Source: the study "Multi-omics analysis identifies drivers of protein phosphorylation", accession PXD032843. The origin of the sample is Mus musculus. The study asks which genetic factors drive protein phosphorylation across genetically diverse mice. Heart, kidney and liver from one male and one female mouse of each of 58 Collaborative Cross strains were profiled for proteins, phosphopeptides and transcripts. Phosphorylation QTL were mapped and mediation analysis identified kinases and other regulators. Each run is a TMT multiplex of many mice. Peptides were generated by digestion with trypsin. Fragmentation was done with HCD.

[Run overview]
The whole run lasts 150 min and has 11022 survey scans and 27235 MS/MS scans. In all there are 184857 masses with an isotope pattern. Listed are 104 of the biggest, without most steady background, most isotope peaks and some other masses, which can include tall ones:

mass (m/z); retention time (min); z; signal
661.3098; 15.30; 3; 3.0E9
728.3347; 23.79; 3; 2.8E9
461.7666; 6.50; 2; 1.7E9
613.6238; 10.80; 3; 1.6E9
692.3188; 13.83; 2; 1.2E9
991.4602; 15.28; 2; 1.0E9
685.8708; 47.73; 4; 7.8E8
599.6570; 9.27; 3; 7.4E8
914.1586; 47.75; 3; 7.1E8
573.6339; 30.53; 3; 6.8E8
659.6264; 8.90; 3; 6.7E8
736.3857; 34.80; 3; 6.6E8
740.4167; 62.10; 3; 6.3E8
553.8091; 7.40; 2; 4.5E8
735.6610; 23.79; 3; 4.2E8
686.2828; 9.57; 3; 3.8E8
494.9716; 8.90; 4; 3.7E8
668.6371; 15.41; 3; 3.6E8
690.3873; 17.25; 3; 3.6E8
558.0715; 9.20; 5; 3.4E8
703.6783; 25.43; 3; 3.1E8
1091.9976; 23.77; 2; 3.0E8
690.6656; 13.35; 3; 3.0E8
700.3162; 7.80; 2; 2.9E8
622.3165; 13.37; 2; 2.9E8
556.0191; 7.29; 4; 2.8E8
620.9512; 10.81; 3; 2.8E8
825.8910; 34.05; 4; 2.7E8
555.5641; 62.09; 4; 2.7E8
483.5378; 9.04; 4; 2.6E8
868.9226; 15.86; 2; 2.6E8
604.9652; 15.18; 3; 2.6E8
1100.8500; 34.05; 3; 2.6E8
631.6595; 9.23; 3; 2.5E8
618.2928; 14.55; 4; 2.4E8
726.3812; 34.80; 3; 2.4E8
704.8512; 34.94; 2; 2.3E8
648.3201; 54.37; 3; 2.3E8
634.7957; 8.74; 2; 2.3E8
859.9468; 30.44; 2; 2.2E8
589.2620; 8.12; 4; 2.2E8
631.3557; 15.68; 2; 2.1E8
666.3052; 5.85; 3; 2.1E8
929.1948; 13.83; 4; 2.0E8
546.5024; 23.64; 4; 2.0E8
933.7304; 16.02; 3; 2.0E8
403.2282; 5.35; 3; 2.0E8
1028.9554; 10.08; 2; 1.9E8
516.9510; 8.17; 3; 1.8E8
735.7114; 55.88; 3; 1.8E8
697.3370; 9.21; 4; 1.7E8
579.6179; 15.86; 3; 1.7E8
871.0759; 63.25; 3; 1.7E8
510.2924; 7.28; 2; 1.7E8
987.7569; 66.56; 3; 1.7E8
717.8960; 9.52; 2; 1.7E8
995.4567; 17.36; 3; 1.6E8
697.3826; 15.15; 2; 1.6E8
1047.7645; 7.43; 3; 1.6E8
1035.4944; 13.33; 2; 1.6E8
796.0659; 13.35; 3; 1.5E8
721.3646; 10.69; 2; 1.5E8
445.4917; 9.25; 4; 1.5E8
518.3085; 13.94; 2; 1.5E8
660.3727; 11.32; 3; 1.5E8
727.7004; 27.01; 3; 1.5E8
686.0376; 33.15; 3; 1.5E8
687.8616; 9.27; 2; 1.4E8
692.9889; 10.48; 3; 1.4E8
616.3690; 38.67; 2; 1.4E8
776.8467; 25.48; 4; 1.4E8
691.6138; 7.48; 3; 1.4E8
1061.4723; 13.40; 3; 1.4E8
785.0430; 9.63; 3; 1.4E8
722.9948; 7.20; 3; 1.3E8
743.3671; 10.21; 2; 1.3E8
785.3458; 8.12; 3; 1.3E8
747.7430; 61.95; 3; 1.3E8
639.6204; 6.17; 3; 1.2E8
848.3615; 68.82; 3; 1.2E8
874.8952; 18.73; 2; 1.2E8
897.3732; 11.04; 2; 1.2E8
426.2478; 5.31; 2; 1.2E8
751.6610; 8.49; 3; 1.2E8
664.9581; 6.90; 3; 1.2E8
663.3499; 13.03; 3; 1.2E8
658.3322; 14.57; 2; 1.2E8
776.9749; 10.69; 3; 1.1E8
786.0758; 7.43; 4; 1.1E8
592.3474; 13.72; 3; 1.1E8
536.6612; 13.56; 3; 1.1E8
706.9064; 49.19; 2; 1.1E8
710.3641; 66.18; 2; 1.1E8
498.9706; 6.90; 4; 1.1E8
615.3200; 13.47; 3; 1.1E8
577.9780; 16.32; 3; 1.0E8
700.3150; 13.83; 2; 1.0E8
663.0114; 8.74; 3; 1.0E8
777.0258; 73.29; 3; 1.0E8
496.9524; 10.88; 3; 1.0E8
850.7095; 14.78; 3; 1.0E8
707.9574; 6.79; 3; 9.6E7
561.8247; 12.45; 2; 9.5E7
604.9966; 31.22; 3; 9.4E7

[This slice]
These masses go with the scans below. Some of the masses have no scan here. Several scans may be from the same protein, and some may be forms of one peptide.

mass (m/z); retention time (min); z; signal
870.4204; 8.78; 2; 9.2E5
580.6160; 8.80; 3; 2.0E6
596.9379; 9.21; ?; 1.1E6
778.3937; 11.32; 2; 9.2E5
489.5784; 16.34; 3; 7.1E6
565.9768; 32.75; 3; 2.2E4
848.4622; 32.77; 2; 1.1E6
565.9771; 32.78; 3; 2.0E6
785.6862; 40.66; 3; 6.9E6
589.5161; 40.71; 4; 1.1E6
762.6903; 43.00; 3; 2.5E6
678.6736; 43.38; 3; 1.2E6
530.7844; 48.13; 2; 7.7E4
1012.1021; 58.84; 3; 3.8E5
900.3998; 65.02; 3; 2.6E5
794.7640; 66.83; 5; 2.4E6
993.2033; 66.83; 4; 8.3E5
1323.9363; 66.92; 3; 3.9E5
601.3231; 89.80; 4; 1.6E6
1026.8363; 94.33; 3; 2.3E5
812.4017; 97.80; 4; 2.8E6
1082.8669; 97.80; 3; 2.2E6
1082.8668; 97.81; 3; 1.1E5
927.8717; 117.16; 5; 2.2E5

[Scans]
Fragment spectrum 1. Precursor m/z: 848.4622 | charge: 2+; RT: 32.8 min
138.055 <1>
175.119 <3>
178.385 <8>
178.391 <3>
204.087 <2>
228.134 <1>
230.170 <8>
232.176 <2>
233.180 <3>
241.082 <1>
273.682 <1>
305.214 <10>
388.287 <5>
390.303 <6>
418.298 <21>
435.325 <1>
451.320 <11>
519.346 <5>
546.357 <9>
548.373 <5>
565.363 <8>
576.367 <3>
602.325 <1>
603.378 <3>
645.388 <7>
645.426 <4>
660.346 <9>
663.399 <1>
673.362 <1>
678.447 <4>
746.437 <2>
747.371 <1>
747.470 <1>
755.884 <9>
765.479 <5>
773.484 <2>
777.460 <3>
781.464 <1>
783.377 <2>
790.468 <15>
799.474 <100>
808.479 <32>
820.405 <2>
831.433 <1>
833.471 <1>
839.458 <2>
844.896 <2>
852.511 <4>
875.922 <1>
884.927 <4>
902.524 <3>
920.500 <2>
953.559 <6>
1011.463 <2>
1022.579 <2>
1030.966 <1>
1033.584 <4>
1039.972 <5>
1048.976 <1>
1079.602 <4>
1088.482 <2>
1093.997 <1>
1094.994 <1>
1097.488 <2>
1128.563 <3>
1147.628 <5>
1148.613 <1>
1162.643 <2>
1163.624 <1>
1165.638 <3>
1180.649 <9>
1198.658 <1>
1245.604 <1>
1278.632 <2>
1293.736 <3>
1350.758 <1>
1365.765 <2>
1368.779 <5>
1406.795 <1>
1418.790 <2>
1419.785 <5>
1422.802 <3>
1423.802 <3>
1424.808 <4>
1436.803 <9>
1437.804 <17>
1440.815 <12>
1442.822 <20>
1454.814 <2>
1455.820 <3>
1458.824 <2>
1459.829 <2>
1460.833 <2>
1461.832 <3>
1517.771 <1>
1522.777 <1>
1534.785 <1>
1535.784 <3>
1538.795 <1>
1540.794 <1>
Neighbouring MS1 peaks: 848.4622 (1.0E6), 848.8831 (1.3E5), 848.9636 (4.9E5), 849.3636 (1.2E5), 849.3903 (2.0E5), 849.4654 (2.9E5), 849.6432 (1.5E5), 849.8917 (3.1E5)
Proposed peptides:
1) (tmtpro)-LTGS(ph)TSSLNK(tmtpro): 0.85
2) (tmtpro)-LTGST(ph)SSLNK(tmtpro): 0.10
The fragments leave the site open.
Interpreted peaks for the leading candidate: 799.474 is parent-H3PO4++ | 418.298 is b1+ | 451.320 is y1+ | 305.214 is tag ion | 1180.649 is y9-H3PO4+ | 565.363 is y2+ | 645.388 is b4-H3PO4+ | 390.303 is a1+ | 953.559 is y6+ | 519.346 is b2+ | 1147.628 is b9-H3PO4+ | 548.373 is a3+ | 765.479 is y4+ | 1033.584 is b8-H3PO4+ | 1079.602 is y8-H3PO4+ | 678.447 is y3+ | 852.511 is y5+ | 576.367 is b3+ | 1022.579 is y7-H3PO4+ | 746.437 is b5-H3PO4+ | 839.458 is parent-H2O++ | 920.500 is b7-H3PO4+ | 1278.632 is y9+ | 1148.613 is b9-H3PO4+ isotope | 833.471 is b6-H3PO4+ | 1245.604 is b9+ | 228.134 is internal LN | 747.470 is y4-H2O+

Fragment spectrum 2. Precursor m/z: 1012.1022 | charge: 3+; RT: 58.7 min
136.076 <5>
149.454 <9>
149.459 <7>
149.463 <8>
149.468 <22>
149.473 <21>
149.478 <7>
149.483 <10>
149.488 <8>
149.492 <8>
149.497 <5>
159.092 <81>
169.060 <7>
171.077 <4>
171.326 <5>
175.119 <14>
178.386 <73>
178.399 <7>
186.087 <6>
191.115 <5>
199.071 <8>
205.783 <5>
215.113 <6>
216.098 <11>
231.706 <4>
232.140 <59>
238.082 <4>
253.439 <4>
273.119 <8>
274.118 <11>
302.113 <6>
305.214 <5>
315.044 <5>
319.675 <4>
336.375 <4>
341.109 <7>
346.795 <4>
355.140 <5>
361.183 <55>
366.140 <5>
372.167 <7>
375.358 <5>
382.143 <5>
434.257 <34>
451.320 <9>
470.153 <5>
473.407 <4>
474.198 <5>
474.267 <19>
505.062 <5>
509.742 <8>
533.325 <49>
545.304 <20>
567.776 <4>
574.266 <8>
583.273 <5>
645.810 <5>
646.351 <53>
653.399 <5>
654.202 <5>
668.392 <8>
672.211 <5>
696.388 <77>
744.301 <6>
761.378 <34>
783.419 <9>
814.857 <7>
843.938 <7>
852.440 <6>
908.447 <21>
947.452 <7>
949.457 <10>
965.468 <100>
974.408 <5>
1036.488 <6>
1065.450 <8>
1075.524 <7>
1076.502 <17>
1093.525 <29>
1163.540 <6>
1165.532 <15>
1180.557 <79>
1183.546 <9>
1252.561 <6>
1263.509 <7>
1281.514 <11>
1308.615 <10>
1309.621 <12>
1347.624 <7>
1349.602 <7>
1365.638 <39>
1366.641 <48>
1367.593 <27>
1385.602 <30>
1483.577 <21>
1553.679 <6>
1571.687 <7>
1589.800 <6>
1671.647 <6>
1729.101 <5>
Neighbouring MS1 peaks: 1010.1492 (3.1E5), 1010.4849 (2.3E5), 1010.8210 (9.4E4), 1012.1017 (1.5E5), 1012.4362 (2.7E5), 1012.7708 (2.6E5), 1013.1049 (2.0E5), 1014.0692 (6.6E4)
Proposed peptides:
1) (tmtpro)-EVYSS(ph)DSESDWGQSQGFDTAIEGR: 0.80
2) (tmtpro)-EVYS(ph)SDSESDWGQSQGFDTAIEGR: 0.15
3) (tmtpro)-EVYSSDS(ph)ESDWGQSQGFDTAIEGR: 0.05
The fragments leave the site open.
Interpreted peaks for the leading candidate: 965.468 is y9+ | 159.092 is imm(W) | 1180.557 is y11+ | 696.388 is b3+ | 232.140 is y2+ | 361.183 is y3+ | 646.351 is y6+ | 533.325 is b2+ | 1366.641 is y13+ isotope | 1365.638 is y13+ | 434.257 is b1+ | 761.378 is y7+ | 1385.602 is b10-H3PO4+ | 1093.525 is y10+ | 908.447 is y8+ | 1483.577 is b10+ | 545.304 is y5+ | 474.267 is y4+ | 1076.502 is y10-NH3+ | 175.119 is y1+ | 1309.621 is y12+ isotope | 274.118 is internal DW-CO | 1281.514 is b8+ | 216.098 is internal QS | 1308.615 is y12+ | 783.419 is b4+ | 1183.546 is b8-H3PO4+ | 668.392 is a3+ | 273.119 is internal GQS | 1065.450 is b6+ | 1263.509 is b8-H2O+ | 1347.624 is y13-H2O+ | 1571.687 is b11-H3PO4+ | 372.167 is internal WGQ | 1075.524 is y10-H2O+ | 947.452 is y9-H2O+ | 186.087 is internal GQ | 215.113 is y2-NH3+ | 852.440 is b5-H3PO4+ | 1163.540 is y11-NH3+ | 302.113 is internal DW | 645.810 is y12-H2O++ | 136.076 is imm(Y) | 305.214 is tag ion

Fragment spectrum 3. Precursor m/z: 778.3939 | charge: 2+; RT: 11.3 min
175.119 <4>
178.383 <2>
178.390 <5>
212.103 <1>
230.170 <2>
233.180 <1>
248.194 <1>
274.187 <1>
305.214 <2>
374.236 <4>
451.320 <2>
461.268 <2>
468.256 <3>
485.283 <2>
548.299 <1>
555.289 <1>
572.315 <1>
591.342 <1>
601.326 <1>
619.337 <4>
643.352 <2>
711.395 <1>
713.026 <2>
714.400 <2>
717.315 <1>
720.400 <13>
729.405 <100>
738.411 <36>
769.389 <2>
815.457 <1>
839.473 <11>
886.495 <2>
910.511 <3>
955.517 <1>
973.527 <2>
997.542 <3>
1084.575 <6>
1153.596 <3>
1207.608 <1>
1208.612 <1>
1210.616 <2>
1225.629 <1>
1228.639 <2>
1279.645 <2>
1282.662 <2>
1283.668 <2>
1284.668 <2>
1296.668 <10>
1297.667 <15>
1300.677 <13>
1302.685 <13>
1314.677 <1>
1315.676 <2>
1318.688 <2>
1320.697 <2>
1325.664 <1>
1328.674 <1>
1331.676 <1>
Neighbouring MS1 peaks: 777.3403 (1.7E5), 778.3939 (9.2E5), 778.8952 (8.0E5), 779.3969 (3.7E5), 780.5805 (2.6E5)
Proposed peptides:
1) (tmtpro)-S(ph)SSAPVASPNVR: 0.98
Interpreted peaks: 729.405 is parent-H3PO4++ | 839.473 is y8+ | 1084.575 is y11+ | 619.337 is b4-H3PO4+ | 175.119 is y1+ | 910.511 is y9+ | 468.256 is y4-NH3+ | 997.542 is y10+ | 485.283 is y4+ | 305.214 is tag ion | 973.527 is b8-H3PO4+ | 769.389 is parent-H2O++ | 886.495 is b7-H3PO4+ | 643.352 is y6+ | 461.268 is b2-H3PO4+ | 815.457 is b6-H3PO4+ | 572.315 is y5+ | 717.315 is b4+ | 212.103 is internal PN | 548.299 is b3-H3PO4+ | 274.187 is y2+ | 555.289 is y5-NH3+

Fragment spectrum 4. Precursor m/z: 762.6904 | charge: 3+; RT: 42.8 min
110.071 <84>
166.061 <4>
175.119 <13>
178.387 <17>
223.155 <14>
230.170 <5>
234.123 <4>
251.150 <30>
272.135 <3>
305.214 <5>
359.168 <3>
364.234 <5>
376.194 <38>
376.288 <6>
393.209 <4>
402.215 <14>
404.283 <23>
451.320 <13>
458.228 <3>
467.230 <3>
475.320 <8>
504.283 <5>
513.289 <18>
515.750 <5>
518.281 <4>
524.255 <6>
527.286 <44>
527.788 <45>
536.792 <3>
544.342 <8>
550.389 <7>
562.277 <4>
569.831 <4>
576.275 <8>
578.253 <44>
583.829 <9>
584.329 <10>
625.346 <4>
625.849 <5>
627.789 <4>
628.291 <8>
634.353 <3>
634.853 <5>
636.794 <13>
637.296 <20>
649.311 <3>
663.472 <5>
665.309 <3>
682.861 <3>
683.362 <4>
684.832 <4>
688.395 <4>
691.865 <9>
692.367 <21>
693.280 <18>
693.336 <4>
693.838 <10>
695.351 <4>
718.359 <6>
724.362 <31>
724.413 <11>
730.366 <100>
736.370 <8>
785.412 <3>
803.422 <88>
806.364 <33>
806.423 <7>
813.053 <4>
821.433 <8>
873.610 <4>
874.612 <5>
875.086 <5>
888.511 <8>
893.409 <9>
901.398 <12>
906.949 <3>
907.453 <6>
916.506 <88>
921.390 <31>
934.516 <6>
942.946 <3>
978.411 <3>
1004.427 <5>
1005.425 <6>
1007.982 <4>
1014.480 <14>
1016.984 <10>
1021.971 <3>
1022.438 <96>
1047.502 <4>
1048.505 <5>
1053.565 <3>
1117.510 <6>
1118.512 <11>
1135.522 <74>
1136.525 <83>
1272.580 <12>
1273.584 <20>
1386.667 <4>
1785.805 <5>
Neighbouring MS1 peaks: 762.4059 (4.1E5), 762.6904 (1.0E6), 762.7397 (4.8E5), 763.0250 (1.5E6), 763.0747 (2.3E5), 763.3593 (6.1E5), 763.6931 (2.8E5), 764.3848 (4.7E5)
Proposed peptides:
1) (tmtpro)-VAS(ph)GSDLHLTDIDSDSNR: 0.75
2) (tmtpro)-VASGS(ph)DLHLTDIDSDSNR: 0.25
The fragments leave the site open.
Interpreted peaks for the leading candidate: 1022.438 is y9+ | 803.422 is b6-H3PO4+ | 916.506 is b7-H3PO4+ | 110.071 is imm(H) | 1136.525 is y10+ isotope | 1135.522 is y10+ | 527.788 is b8-H3PO4++ isotope | 527.286 is b8-H3PO4++ | 578.253 is y5+ | 376.194 is y3+ | 806.364 is y7+ | 921.390 is y8+ | 251.150 is internal LH | 404.283 is b1+ | 693.280 is y6+ | 1014.480 is b7+ | 223.155 is internal LH-CO | 175.119 is y1+ | 636.794 is y11++ | 1272.580 is y11+ | 901.398 is b6+ | 584.329 is b9-H3PO4++ isotope | 691.865 is b11-H3PO4++ | 583.829 is b9-H3PO4++ | 544.342 is b3-H3PO4+ | 475.320 is b2+ | 576.275 is b8++ | 907.453 is b15-H3PO4++ isotope | 1117.510 is y10-H2O+ | 376.288 is a1+ | 1005.425 is y9-H2O+ isotope | 305.214 is tag ion | 1004.427 is y9-H2O+ | 364.234 is internal LHL | 688.395 is b5-H3PO4+ | 693.336 is y12++ | 627.789 is y11-H2O++ | 634.353 is b10-H3PO4++ | 359.168 is y3-NH3+ | 1053.565 is b8-H3PO4+ | 467.230 is internal HLTD | 906.949 is b15-H3PO4++ | 272.135 is y2-NH3+

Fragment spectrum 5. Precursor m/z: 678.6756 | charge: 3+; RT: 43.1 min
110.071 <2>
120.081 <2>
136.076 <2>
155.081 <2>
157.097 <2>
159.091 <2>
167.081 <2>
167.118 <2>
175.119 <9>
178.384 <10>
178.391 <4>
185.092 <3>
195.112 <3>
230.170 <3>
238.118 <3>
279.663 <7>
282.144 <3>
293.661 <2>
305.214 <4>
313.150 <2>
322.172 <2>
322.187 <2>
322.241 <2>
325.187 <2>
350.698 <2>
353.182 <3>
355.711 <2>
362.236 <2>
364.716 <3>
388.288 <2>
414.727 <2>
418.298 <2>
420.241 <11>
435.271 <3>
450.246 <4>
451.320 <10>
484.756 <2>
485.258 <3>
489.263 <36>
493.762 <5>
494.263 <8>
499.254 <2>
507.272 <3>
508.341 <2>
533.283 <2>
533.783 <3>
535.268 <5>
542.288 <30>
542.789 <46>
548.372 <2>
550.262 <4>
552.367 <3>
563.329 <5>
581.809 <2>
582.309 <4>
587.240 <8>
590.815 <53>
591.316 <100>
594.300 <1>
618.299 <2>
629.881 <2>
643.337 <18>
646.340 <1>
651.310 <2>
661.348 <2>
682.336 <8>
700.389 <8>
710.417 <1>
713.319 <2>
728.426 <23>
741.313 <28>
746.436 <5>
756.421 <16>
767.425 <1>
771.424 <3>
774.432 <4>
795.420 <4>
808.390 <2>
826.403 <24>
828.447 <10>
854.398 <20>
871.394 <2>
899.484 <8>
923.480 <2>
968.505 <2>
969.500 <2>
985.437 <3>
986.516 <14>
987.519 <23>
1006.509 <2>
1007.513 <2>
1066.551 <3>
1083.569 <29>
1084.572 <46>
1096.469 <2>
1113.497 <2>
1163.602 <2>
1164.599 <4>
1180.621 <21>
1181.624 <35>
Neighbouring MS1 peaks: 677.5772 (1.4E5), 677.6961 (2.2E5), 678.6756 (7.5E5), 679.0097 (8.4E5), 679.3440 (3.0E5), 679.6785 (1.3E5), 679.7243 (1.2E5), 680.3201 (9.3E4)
Proposed peptides:
1) (tmtpro)-DS(ph)PGIPPSAGAHQLFR: 0.99
Interpreted peaks: 590.815 is y11++ | 489.263 is b2-H3PO4+ | 542.288 is y10++ | 1083.569 is y10+ | 741.313 is b4+ | 826.403 is a5+ | 1180.621 is y11+ | 854.398 is b5+ | 643.337 is b4-H3PO4+ | 756.421 is b5-H3PO4+ | 986.516 is y9+ | 420.241 is b1+ | 828.447 is y7+ | 175.119 is y1+ | 899.484 is y8+ | 587.240 is b2+ | 700.389 is y5+ | 493.762 is y9++ | 563.329 is y4+ | 450.246 is y8++ | 305.214 is tag ion | 185.092 is internal PS | 282.144 is internal PPS | 435.271 is y3+ | 353.182 is internal PPSA | 1066.551 is y10-NH3+ | 195.112 is internal PP | 771.424 is y6+ | 1163.602 is y11-NH3+ | 350.698 is y5++ | 322.187 is y2+ | 120.081 is imm(F) | 167.081 is internal PS-H2O | 713.319 is a4+ | 484.756 is y9-H2O++ | 414.727 is y7++ | 110.071 is imm(H) | 581.809 is y11-H2O++ | 167.118 is internal PP-CO | 157.097 is internal PS-CO | 533.283 is y10-H2O++ | 969.500 is y9-H2O+ isotope | 968.505 is y9-H2O+ | 313.150 is internal PSAG | 155.081 is internal PG

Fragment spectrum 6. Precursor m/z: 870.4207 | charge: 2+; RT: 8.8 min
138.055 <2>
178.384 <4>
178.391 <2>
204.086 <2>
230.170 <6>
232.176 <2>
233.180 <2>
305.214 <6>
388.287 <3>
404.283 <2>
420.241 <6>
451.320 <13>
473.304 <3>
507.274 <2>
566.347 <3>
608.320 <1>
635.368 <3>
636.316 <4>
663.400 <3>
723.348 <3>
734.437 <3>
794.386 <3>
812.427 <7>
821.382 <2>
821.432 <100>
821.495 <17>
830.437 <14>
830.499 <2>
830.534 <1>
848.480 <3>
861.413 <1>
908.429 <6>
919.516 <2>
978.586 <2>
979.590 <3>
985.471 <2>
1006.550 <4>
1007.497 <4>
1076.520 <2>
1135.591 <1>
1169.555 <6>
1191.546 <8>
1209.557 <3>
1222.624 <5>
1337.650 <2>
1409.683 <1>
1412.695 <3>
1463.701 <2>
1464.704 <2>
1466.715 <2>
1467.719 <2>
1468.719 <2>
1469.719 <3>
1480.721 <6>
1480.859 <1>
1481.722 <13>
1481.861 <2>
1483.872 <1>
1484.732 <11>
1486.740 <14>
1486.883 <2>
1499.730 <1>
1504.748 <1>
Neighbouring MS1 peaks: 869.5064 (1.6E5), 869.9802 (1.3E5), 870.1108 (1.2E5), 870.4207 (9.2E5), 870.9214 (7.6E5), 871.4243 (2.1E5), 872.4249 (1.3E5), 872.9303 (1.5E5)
Proposed peptides:
1) (tmtpro)-DSESANVS(ph)DK(tmtpro): 0.99
Interpreted peaks: 821.432 is parent-H3PO4++ | 451.320 is y1+ | 1191.546 is b9-H3PO4+ | 420.241 is b1+ | 908.429 is b6+ | 305.214 is tag ion | 1222.624 is y9-H3PO4+ | 1007.497 is b7+ | 636.316 is b3+ | 1006.550 is y7-H3PO4+ | 635.368 is y3-H3PO4+ | 734.437 is y4-H3PO4+ | 794.386 is b5+ | 723.348 is b4+ | 566.347 is y2+ | 848.480 is y5-H3PO4+ | 1076.520 is b8-H3PO4+ | 919.516 is y6-H3PO4+ | 507.274 is b2+ | 861.413 is parent-H2O++ | 1135.591 is y8-H3PO4+ | 608.320 is a3+

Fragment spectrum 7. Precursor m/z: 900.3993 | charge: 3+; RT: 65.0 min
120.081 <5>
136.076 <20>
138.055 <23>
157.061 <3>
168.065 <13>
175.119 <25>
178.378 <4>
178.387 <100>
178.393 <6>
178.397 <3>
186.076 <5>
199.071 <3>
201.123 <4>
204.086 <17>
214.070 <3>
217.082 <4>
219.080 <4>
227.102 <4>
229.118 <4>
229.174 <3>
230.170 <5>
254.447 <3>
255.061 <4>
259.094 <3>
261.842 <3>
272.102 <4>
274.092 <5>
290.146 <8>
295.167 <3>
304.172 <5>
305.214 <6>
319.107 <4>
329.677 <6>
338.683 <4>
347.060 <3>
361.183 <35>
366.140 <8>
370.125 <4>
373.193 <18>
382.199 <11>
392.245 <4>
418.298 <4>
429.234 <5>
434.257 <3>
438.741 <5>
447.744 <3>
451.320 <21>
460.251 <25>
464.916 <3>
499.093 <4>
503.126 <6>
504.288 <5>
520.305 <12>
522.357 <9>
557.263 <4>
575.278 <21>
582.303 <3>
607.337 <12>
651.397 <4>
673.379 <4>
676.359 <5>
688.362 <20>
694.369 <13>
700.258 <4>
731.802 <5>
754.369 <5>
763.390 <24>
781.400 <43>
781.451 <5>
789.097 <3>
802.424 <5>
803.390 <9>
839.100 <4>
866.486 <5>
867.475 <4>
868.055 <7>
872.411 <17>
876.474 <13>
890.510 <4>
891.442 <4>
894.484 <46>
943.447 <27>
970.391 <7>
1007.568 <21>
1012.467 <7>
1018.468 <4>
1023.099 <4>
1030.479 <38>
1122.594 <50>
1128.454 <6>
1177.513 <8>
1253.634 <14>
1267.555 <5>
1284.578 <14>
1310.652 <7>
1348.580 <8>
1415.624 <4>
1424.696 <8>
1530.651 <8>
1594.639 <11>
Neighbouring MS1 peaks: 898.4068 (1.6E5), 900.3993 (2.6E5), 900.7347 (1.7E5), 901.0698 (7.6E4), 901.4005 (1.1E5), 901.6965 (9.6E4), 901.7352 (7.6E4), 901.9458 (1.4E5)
Proposed peptides:
1) (tmtpro)-SQSSSLLDMGNM(ox)SAS(ph)DLDVADR: 0.99
Interpreted peaks: 1122.594 is b8+ | 894.484 is b6+ | 781.400 is b5+ | 1030.479 is y10-H3PO4+ | 361.183 is y3+ | 943.447 is y9-H3PO4+ | 460.251 is y4+ | 175.119 is y1+ | 763.390 is b5-H2O+ | 1007.568 is b7+ | 575.278 is y5+ | 688.362 is y6+ | 872.411 is y8-H3PO4+ | 1253.634 is b9+ | 876.474 is b6-H2O+ | 694.369 is b4+ | 520.305 is b2+ | 607.337 is b3+ | 1594.639 is y15-H3PO4+ | 803.390 is y7+ | 1348.580 is y13-H3PO4+ | 1177.513 is y11-H3PO4+ | 290.146 is y2+ | 1424.696 is b11+ | 1310.652 is b10+ | 970.391 is y8+ | 305.214 is tag ion | 1128.454 is y10+ | 866.486 is a6+ | 676.359 is b4-H2O+ | 429.234 is internal SLLD | 392.245 is b1+ | 867.475 is a6+ isotope | 557.263 is y5-H2O+ | 201.123 is internal SL | 229.118 is internal LD | 319.107 is internal GNM(ox)

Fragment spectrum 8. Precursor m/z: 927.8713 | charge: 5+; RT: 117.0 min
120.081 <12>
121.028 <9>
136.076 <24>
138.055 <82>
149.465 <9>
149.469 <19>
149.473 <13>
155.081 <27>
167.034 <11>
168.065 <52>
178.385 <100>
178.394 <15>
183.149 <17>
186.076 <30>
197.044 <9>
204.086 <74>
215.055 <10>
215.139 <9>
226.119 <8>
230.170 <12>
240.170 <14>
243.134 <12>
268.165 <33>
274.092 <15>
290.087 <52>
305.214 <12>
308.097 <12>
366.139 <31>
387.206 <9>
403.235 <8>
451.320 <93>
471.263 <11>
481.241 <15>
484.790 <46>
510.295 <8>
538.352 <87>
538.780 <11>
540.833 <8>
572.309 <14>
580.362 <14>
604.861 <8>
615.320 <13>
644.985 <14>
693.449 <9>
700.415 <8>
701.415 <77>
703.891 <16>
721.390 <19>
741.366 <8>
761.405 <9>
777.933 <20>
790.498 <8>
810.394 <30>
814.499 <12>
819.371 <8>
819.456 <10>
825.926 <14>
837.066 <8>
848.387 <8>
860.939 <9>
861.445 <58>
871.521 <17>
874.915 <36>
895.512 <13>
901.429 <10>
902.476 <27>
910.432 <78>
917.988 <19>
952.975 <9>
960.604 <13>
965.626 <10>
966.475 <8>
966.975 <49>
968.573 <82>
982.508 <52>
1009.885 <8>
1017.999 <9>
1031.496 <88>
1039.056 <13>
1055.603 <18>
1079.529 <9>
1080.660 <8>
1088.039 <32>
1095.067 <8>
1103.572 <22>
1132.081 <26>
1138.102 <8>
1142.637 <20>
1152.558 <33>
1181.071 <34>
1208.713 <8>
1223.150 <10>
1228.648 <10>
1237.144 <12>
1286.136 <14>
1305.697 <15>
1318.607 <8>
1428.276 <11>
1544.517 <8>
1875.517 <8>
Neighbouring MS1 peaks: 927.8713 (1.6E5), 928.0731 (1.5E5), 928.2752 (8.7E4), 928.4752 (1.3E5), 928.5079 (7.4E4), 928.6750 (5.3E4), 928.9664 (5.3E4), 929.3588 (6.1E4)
Proposed peptides: none found

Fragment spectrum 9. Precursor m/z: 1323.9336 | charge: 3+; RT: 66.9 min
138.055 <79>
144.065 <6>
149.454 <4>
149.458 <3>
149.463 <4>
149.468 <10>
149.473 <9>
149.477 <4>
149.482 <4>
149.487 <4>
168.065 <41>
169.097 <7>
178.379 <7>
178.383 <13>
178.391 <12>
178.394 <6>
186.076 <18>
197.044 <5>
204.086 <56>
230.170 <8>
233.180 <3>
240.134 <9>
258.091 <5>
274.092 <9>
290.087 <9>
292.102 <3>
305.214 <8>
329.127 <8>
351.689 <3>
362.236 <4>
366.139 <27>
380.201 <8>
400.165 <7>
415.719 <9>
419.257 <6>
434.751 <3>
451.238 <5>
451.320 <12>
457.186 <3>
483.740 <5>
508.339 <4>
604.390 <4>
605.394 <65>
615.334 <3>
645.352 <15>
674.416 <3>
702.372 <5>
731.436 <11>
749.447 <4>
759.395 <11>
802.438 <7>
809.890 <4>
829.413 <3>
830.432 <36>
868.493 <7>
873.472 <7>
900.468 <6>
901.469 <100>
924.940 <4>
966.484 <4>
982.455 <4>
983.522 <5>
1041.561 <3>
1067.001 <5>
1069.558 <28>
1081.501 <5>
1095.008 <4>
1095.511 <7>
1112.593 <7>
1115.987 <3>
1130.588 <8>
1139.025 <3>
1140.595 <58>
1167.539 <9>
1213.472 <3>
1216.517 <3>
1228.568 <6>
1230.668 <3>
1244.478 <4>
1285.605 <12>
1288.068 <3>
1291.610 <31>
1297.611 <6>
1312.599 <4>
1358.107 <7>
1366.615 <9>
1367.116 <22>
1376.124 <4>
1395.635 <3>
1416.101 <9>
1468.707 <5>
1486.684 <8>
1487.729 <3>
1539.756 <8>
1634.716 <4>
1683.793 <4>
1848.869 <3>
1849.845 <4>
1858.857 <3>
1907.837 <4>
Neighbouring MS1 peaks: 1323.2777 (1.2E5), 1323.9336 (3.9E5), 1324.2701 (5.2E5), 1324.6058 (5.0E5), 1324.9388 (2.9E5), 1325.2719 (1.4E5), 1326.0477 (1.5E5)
Proposed peptides:
1) (tmtpro)-GGPEGGAAPAAPC(cam)AAGSGPADTEMEEVFDHGS(ph)PGK(tmtpro): 0.99
Interpreted peaks: 901.469 is b8+ | 605.394 is y3+ | 1140.595 is b11+ | 830.432 is b7+ | 1069.558 is b10+ | 1367.116 is y24-H3PO4++ isotope | 645.352 is b4+ | 451.320 is y1+ | 731.436 is y5-H3PO4+ | 759.395 is b6+ | 1366.615 is y24-H3PO4++ | 240.134 is internal AAP | 1130.588 is y8-H3PO4+ | 329.127 is internal APC(cam) | 305.214 is tag ion | 1539.756 is b15+ | 868.493 is y6-H3PO4+ | 873.472 is a8+ | 802.438 is a7+ | 1095.511 is y18-H3PO4++ isotope | 169.097 is internal AP | 400.165 is internal FDH | 1112.593 is a11+ | 419.257 is b2+ | 1228.568 is y8+ | 702.372 is b5+ | 483.740 is y6++ | 258.091 is internal PC(cam) | 983.522 is y7-H3PO4+ | 1468.707 is b14+ | 1081.501 is y7+ | 982.455 is y15-H3PO4++ | 924.940 is y14-H3PO4++ | 1634.716 is y30++ | 508.339 is y2+ | 362.236 is b1+ | 1683.793 is b17+ | 809.890 is y12-H3PO4++ | 1095.008 is y18-H3PO4++ | 1849.845 is y14-H3PO4+ isotope | 1848.869 is y14-H3PO4+ | 829.413 is y5+ | 434.751 is y6-H3PO4++ | 615.334 is y9-H3PO4++ | 1041.561 is a10+ | 674.416 is y4-H3PO4+ | 457.186 is internal FDHG

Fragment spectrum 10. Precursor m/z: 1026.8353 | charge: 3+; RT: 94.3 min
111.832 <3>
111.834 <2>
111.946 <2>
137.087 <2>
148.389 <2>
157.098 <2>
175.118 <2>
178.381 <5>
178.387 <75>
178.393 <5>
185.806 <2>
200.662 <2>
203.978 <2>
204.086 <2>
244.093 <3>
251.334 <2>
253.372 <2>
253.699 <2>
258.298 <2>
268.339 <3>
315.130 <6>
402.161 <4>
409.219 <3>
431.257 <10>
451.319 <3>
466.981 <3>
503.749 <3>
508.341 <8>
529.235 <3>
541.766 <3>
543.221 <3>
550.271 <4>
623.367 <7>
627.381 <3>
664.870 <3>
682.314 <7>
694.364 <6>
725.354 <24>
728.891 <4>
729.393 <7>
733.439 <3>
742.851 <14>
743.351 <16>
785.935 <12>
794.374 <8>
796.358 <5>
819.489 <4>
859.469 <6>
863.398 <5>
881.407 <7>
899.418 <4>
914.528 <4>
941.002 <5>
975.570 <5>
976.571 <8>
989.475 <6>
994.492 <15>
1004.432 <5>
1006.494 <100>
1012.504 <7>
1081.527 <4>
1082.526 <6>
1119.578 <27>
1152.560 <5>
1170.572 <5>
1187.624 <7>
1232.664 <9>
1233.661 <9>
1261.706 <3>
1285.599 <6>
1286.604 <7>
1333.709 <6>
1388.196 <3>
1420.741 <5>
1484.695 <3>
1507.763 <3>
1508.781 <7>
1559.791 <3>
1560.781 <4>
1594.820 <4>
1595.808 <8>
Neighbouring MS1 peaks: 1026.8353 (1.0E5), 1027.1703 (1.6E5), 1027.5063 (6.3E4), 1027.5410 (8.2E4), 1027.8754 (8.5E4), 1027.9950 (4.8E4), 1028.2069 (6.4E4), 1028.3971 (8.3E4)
Proposed peptides:
1) (tmtpro)-GS(ph)PVSSLSADQASSSTLLPLNSGEFSR: 0.99
Interpreted peaks: 1006.494 is y9+ | 1119.578 is y10+ | 725.354 is b4+ | 994.492 is b7-H2O+ | 431.257 is b2-H3PO4+ | 1233.661 is y11+ isotope | 1232.664 is y11+ | 794.374 is b5-H2O+ | 1286.604 is b10+ isotope | 881.407 is b6-H2O+ | 682.314 is y6+ | 1187.624 is b10-H3PO4+ | 1012.504 is b7+ | 1285.599 is b10+ | 1333.709 is y12+ | 315.130 is internal ADQ | 989.475 is y9-NH3+ | 1082.526 is b8-H2O+ isotope | 1170.572 is b9+ | 1420.741 is y13+ | 796.358 is y7+ | 1152.560 is b9-H2O+ | 1081.527 is b8-H2O+ | 402.161 is internal SADQ | 914.528 is b7-H3PO4+ | 1560.781 is b14-H3PO4+ | 899.418 is b6+ | 409.219 is y3+ | 627.381 is b4-H3PO4+ | 1507.763 is y14+ | 503.749 is y9++ | 529.235 is b2+ | 1484.695 is b12+ | 244.093 is internal DQ | 175.118 is y1+

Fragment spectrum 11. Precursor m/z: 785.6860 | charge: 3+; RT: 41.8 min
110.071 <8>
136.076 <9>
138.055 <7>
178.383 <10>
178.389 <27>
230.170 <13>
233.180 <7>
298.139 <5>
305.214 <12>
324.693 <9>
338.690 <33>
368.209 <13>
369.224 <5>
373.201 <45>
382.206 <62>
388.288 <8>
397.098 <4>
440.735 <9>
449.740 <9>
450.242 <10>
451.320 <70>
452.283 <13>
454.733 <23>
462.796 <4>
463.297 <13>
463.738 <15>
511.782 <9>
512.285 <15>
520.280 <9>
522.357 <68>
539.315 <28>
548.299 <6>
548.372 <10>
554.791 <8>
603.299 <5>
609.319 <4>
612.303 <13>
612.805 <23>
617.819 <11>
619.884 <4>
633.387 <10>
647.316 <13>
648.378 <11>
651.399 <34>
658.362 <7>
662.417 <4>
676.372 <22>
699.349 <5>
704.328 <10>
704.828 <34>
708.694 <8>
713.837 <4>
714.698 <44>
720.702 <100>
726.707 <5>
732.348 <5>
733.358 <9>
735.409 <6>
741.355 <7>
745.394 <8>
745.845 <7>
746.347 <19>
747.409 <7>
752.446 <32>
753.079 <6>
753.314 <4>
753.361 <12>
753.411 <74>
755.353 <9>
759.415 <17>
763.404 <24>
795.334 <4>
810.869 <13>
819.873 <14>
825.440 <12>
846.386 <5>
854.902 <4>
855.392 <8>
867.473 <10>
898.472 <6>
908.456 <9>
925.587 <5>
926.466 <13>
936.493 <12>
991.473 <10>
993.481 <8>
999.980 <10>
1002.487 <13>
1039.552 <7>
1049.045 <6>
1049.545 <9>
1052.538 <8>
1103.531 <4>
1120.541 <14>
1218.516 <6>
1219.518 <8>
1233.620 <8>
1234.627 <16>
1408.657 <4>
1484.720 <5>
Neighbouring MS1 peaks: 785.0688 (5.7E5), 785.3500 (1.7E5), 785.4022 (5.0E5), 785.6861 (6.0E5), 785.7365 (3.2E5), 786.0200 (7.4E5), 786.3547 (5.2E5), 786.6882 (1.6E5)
Proposed peptides:
1) (tmtpro)-FSHSYLS(ph)DS(ph)DTEAK(tmtpro): 0.99
Interpreted peaks: 451.320 is y1+ | 522.357 is y2+ | 382.206 is b4++ | 373.201 is b4-H2O++ | 651.399 is y3+ | 338.690 is b3++ | 752.446 is y4+ | 539.315 is b2+ | 763.404 is b4+ | 454.733 is b5-H2O++ | 676.372 is b3+ | 463.738 is b5++ | 926.466 is b5+ | 612.303 is b8-H3PO4++ | 452.283 is b1+ | 936.493 is y6-H3PO4+ | 305.214 is tag ion | 648.378 is a3+ | 867.473 is y5+ | 633.387 is y3-H2O+ | 136.076 is imm(Y) | 520.280 is b6++ | 908.456 is b5-H2O+ | 554.791 is b7-H3PO4++ | 1219.518 is y8-H3PO4+ isotope | 745.394 is b4-H2O+ | 110.071 is imm(H) | 1039.552 is b6+ | 658.362 is b3-H2O+ | 898.472 is a5+ | 735.409 is a4+ | 1218.516 is y8-H3PO4+ | 753.314 is b10-H3PO4++

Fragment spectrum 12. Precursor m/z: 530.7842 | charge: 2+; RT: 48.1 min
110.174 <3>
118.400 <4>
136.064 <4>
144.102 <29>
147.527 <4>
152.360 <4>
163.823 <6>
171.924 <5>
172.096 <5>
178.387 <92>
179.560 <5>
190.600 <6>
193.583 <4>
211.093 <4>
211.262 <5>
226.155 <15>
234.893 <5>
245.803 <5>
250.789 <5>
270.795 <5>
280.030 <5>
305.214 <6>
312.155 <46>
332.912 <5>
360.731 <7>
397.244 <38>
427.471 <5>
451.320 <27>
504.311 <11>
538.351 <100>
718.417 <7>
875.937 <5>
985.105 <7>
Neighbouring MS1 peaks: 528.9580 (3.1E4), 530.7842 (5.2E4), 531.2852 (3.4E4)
Proposed peptides: not identified

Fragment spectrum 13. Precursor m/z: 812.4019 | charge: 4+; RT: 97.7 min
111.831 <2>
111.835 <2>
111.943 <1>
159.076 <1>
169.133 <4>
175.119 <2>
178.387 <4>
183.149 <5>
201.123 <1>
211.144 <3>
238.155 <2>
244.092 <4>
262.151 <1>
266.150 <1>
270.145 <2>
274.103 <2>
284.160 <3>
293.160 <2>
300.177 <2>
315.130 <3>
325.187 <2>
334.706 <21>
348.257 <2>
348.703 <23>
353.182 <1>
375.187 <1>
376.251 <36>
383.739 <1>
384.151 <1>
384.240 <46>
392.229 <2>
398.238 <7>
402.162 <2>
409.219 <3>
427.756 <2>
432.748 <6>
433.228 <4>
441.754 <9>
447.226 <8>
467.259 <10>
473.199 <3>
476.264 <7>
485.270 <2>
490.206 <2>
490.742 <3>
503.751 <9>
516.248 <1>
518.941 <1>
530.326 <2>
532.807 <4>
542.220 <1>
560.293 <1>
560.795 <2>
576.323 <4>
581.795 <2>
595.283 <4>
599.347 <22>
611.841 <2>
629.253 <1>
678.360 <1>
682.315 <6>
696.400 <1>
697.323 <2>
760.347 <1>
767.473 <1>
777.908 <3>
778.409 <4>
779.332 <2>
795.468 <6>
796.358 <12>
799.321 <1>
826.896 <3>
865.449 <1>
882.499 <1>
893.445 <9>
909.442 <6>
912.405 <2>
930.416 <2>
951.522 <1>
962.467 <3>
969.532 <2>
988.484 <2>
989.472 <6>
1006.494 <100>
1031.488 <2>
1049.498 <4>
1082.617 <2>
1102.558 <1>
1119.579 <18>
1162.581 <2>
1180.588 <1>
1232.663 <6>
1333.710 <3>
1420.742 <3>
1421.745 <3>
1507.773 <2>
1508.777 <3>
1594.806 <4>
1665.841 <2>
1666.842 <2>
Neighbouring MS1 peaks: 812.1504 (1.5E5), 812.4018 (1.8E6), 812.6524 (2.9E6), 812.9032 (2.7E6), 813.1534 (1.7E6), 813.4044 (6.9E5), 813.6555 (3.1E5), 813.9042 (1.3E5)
Compared with scan 10, this peptide measures about 168.09 Da heavier. Recurring here: scan 10's y7+, y9+, y9++, y10+, y11+, y12+, y13+ and y14+. Shifted by that mass: scan 10's b2+ to 697.323 (b4+ here), b4+ to 893.445 (b6+ here), b7+ to 1180.588 (b9+ here).
Proposed peptides:
1) (tmtpro)-APGS(ph)PVSSLSADQASSSTLLPLNSGEFSR: 0.99
Interpreted peaks: 1006.494 is y9+ | 376.251 is b1+ | 599.347 is b4-H3PO4+ | 1119.579 is y10+ | 796.358 is y7+ | 503.751 is y9++ | 893.445 is b6+ | 989.472 is y9-NH3+ | 909.442 is y8+ | 1232.663 is y11+ | 682.315 is y6+ | 795.468 is b6-H3PO4+ | 183.149 is internal LP-CO | 1049.498 is b8-H2O+ | 1594.806 is y15+ | 595.283 is y5+ | 244.092 is internal DQ | 962.467 is b7-H2O+ | 1333.710 is y12+ | 1421.745 is y13+ isotope | 409.219 is y3+ | 1420.742 is y13+ | 211.144 is internal LP | 1508.777 is y14+ isotope | 315.130 is internal ADQ | 284.160 is internal PVS | 402.162 is internal SADQ | 1082.617 is b9-H3PO4+ | 325.187 is internal PLN | 988.484 is y9-H2O+ | 1507.773 is y14+ | 530.326 is b3+ | 1666.842 is y16+ isotope | 697.323 is b4+ | 969.532 is b8-H3PO4+ | 274.103 is internal SAD | 348.257 is a1+ | 175.119 is y1+ | 1665.841 is y16+ | 1162.581 is b9-H2O+ | 779.332 is y7-NH3+ | 882.499 is b7-H3PO4+ | 865.449 is a6+ | 696.400 is b5-H3PO4+ | 1102.558 is y10-NH3+ | 159.076 is internal SA | 266.150 is internal PVS-H2O | 375.187 is internal SSLS | 1180.588 is b9+ | 201.123 is internal SL | 262.151 is y2+ | 560.293 is y10++

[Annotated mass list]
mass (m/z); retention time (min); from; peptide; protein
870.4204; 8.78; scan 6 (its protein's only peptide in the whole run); (tmtpro)-DSESANVS(ph)DK(tmtpro); Lhx1 (rests on one peptide)
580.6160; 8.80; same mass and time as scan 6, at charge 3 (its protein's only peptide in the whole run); (tmtpro)-DSESANVS(ph)DK(tmtpro); Lhx1 (rests on one peptide)
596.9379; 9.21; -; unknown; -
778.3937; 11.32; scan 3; (tmtpro)-S(ph)SSAPVASPNVR; Pc
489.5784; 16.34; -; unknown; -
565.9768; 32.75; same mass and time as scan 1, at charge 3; (tmtpro)-LTGS(ph)TSSLNK(tmtpro) (site uncertain); Exoc1
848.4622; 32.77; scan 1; (tmtpro)-LTGS(ph)TSSLNK(tmtpro) (site uncertain); Exoc1
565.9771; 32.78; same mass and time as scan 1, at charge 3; (tmtpro)-LTGS(ph)TSSLNK(tmtpro) (site uncertain); Exoc1
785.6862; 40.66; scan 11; (tmtpro)-FSHSYLS(ph)DS(ph)DTEAK(tmtpro); Myo18a
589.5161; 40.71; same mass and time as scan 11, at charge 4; (tmtpro)-FSHSYLS(ph)DS(ph)DTEAK(tmtpro); Myo18a
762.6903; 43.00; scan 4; (tmtpro)-VAS(ph)GSDLHLTDIDSDSNR (site uncertain); Myo18a
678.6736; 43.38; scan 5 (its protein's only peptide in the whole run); (tmtpro)-DS(ph)PGIPPSAGAHQLFR; Rps6ka1 (rests on one peptide)
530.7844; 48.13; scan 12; unknown; -
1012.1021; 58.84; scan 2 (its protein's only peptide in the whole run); (tmtpro)-EVYSS(ph)DSESDWGQSQGFDTAIEGR (site uncertain); Akap9 (rests on one peptide)
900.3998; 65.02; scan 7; (tmtpro)-SQSSSLLDMGNM(ox)SAS(ph)DLDVADR; Exoc1
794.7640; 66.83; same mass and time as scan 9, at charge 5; (tmtpro)-GGPEGGAAPAAPC(cam)AAGSGPADTEMEEVFDHGS(ph)PGK(tmtpro); Smarca5
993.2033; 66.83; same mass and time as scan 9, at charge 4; (tmtpro)-GGPEGGAAPAAPC(cam)AAGSGPADTEMEEVFDHGS(ph)PGK(tmtpro); Smarca5
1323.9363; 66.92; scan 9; (tmtpro)-GGPEGGAAPAAPC(cam)AAGSGPADTEMEEVFDHGS(ph)PGK(tmtpro); Smarca5
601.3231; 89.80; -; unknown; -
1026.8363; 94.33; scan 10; (tmtpro)-GS(ph)PVSSLSADQASSSTLLPLNSGEFSR; Aspscr1
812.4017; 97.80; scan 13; (tmtpro)-APGS(ph)PVSSLSADQASSSTLLPLNSGEFSR; Aspscr1
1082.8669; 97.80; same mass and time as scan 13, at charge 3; (tmtpro)-APGS(ph)PVSSLSADQASSSTLLPLNSGEFSR; Aspscr1
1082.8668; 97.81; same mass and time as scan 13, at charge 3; (tmtpro)-APGS(ph)PVSSLSADQASSSTLLPLNSGEFSR; Aspscr1
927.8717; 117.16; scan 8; unknown; -

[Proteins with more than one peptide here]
- Scans 1 and 7: 2 peptides of Exocyst complex component 1 (Exoc1, Q5PPR2). These scans cover residues 452-461 and 472-493 of its 879 residues.
- Scans 4 and 11: 2 peptides of Unconventional myosin-XVIIIa (Myo18a, Q9JMH9). These scans cover residues 70-87 and 2031-2044 of its 2050 residues.
- Scans 10 and 13: 2 peptides of Tether containing UBX domain for GLUT4 (Aspscr1, Q8VBT9). These scans cover residues 190-218 of its 550 residues.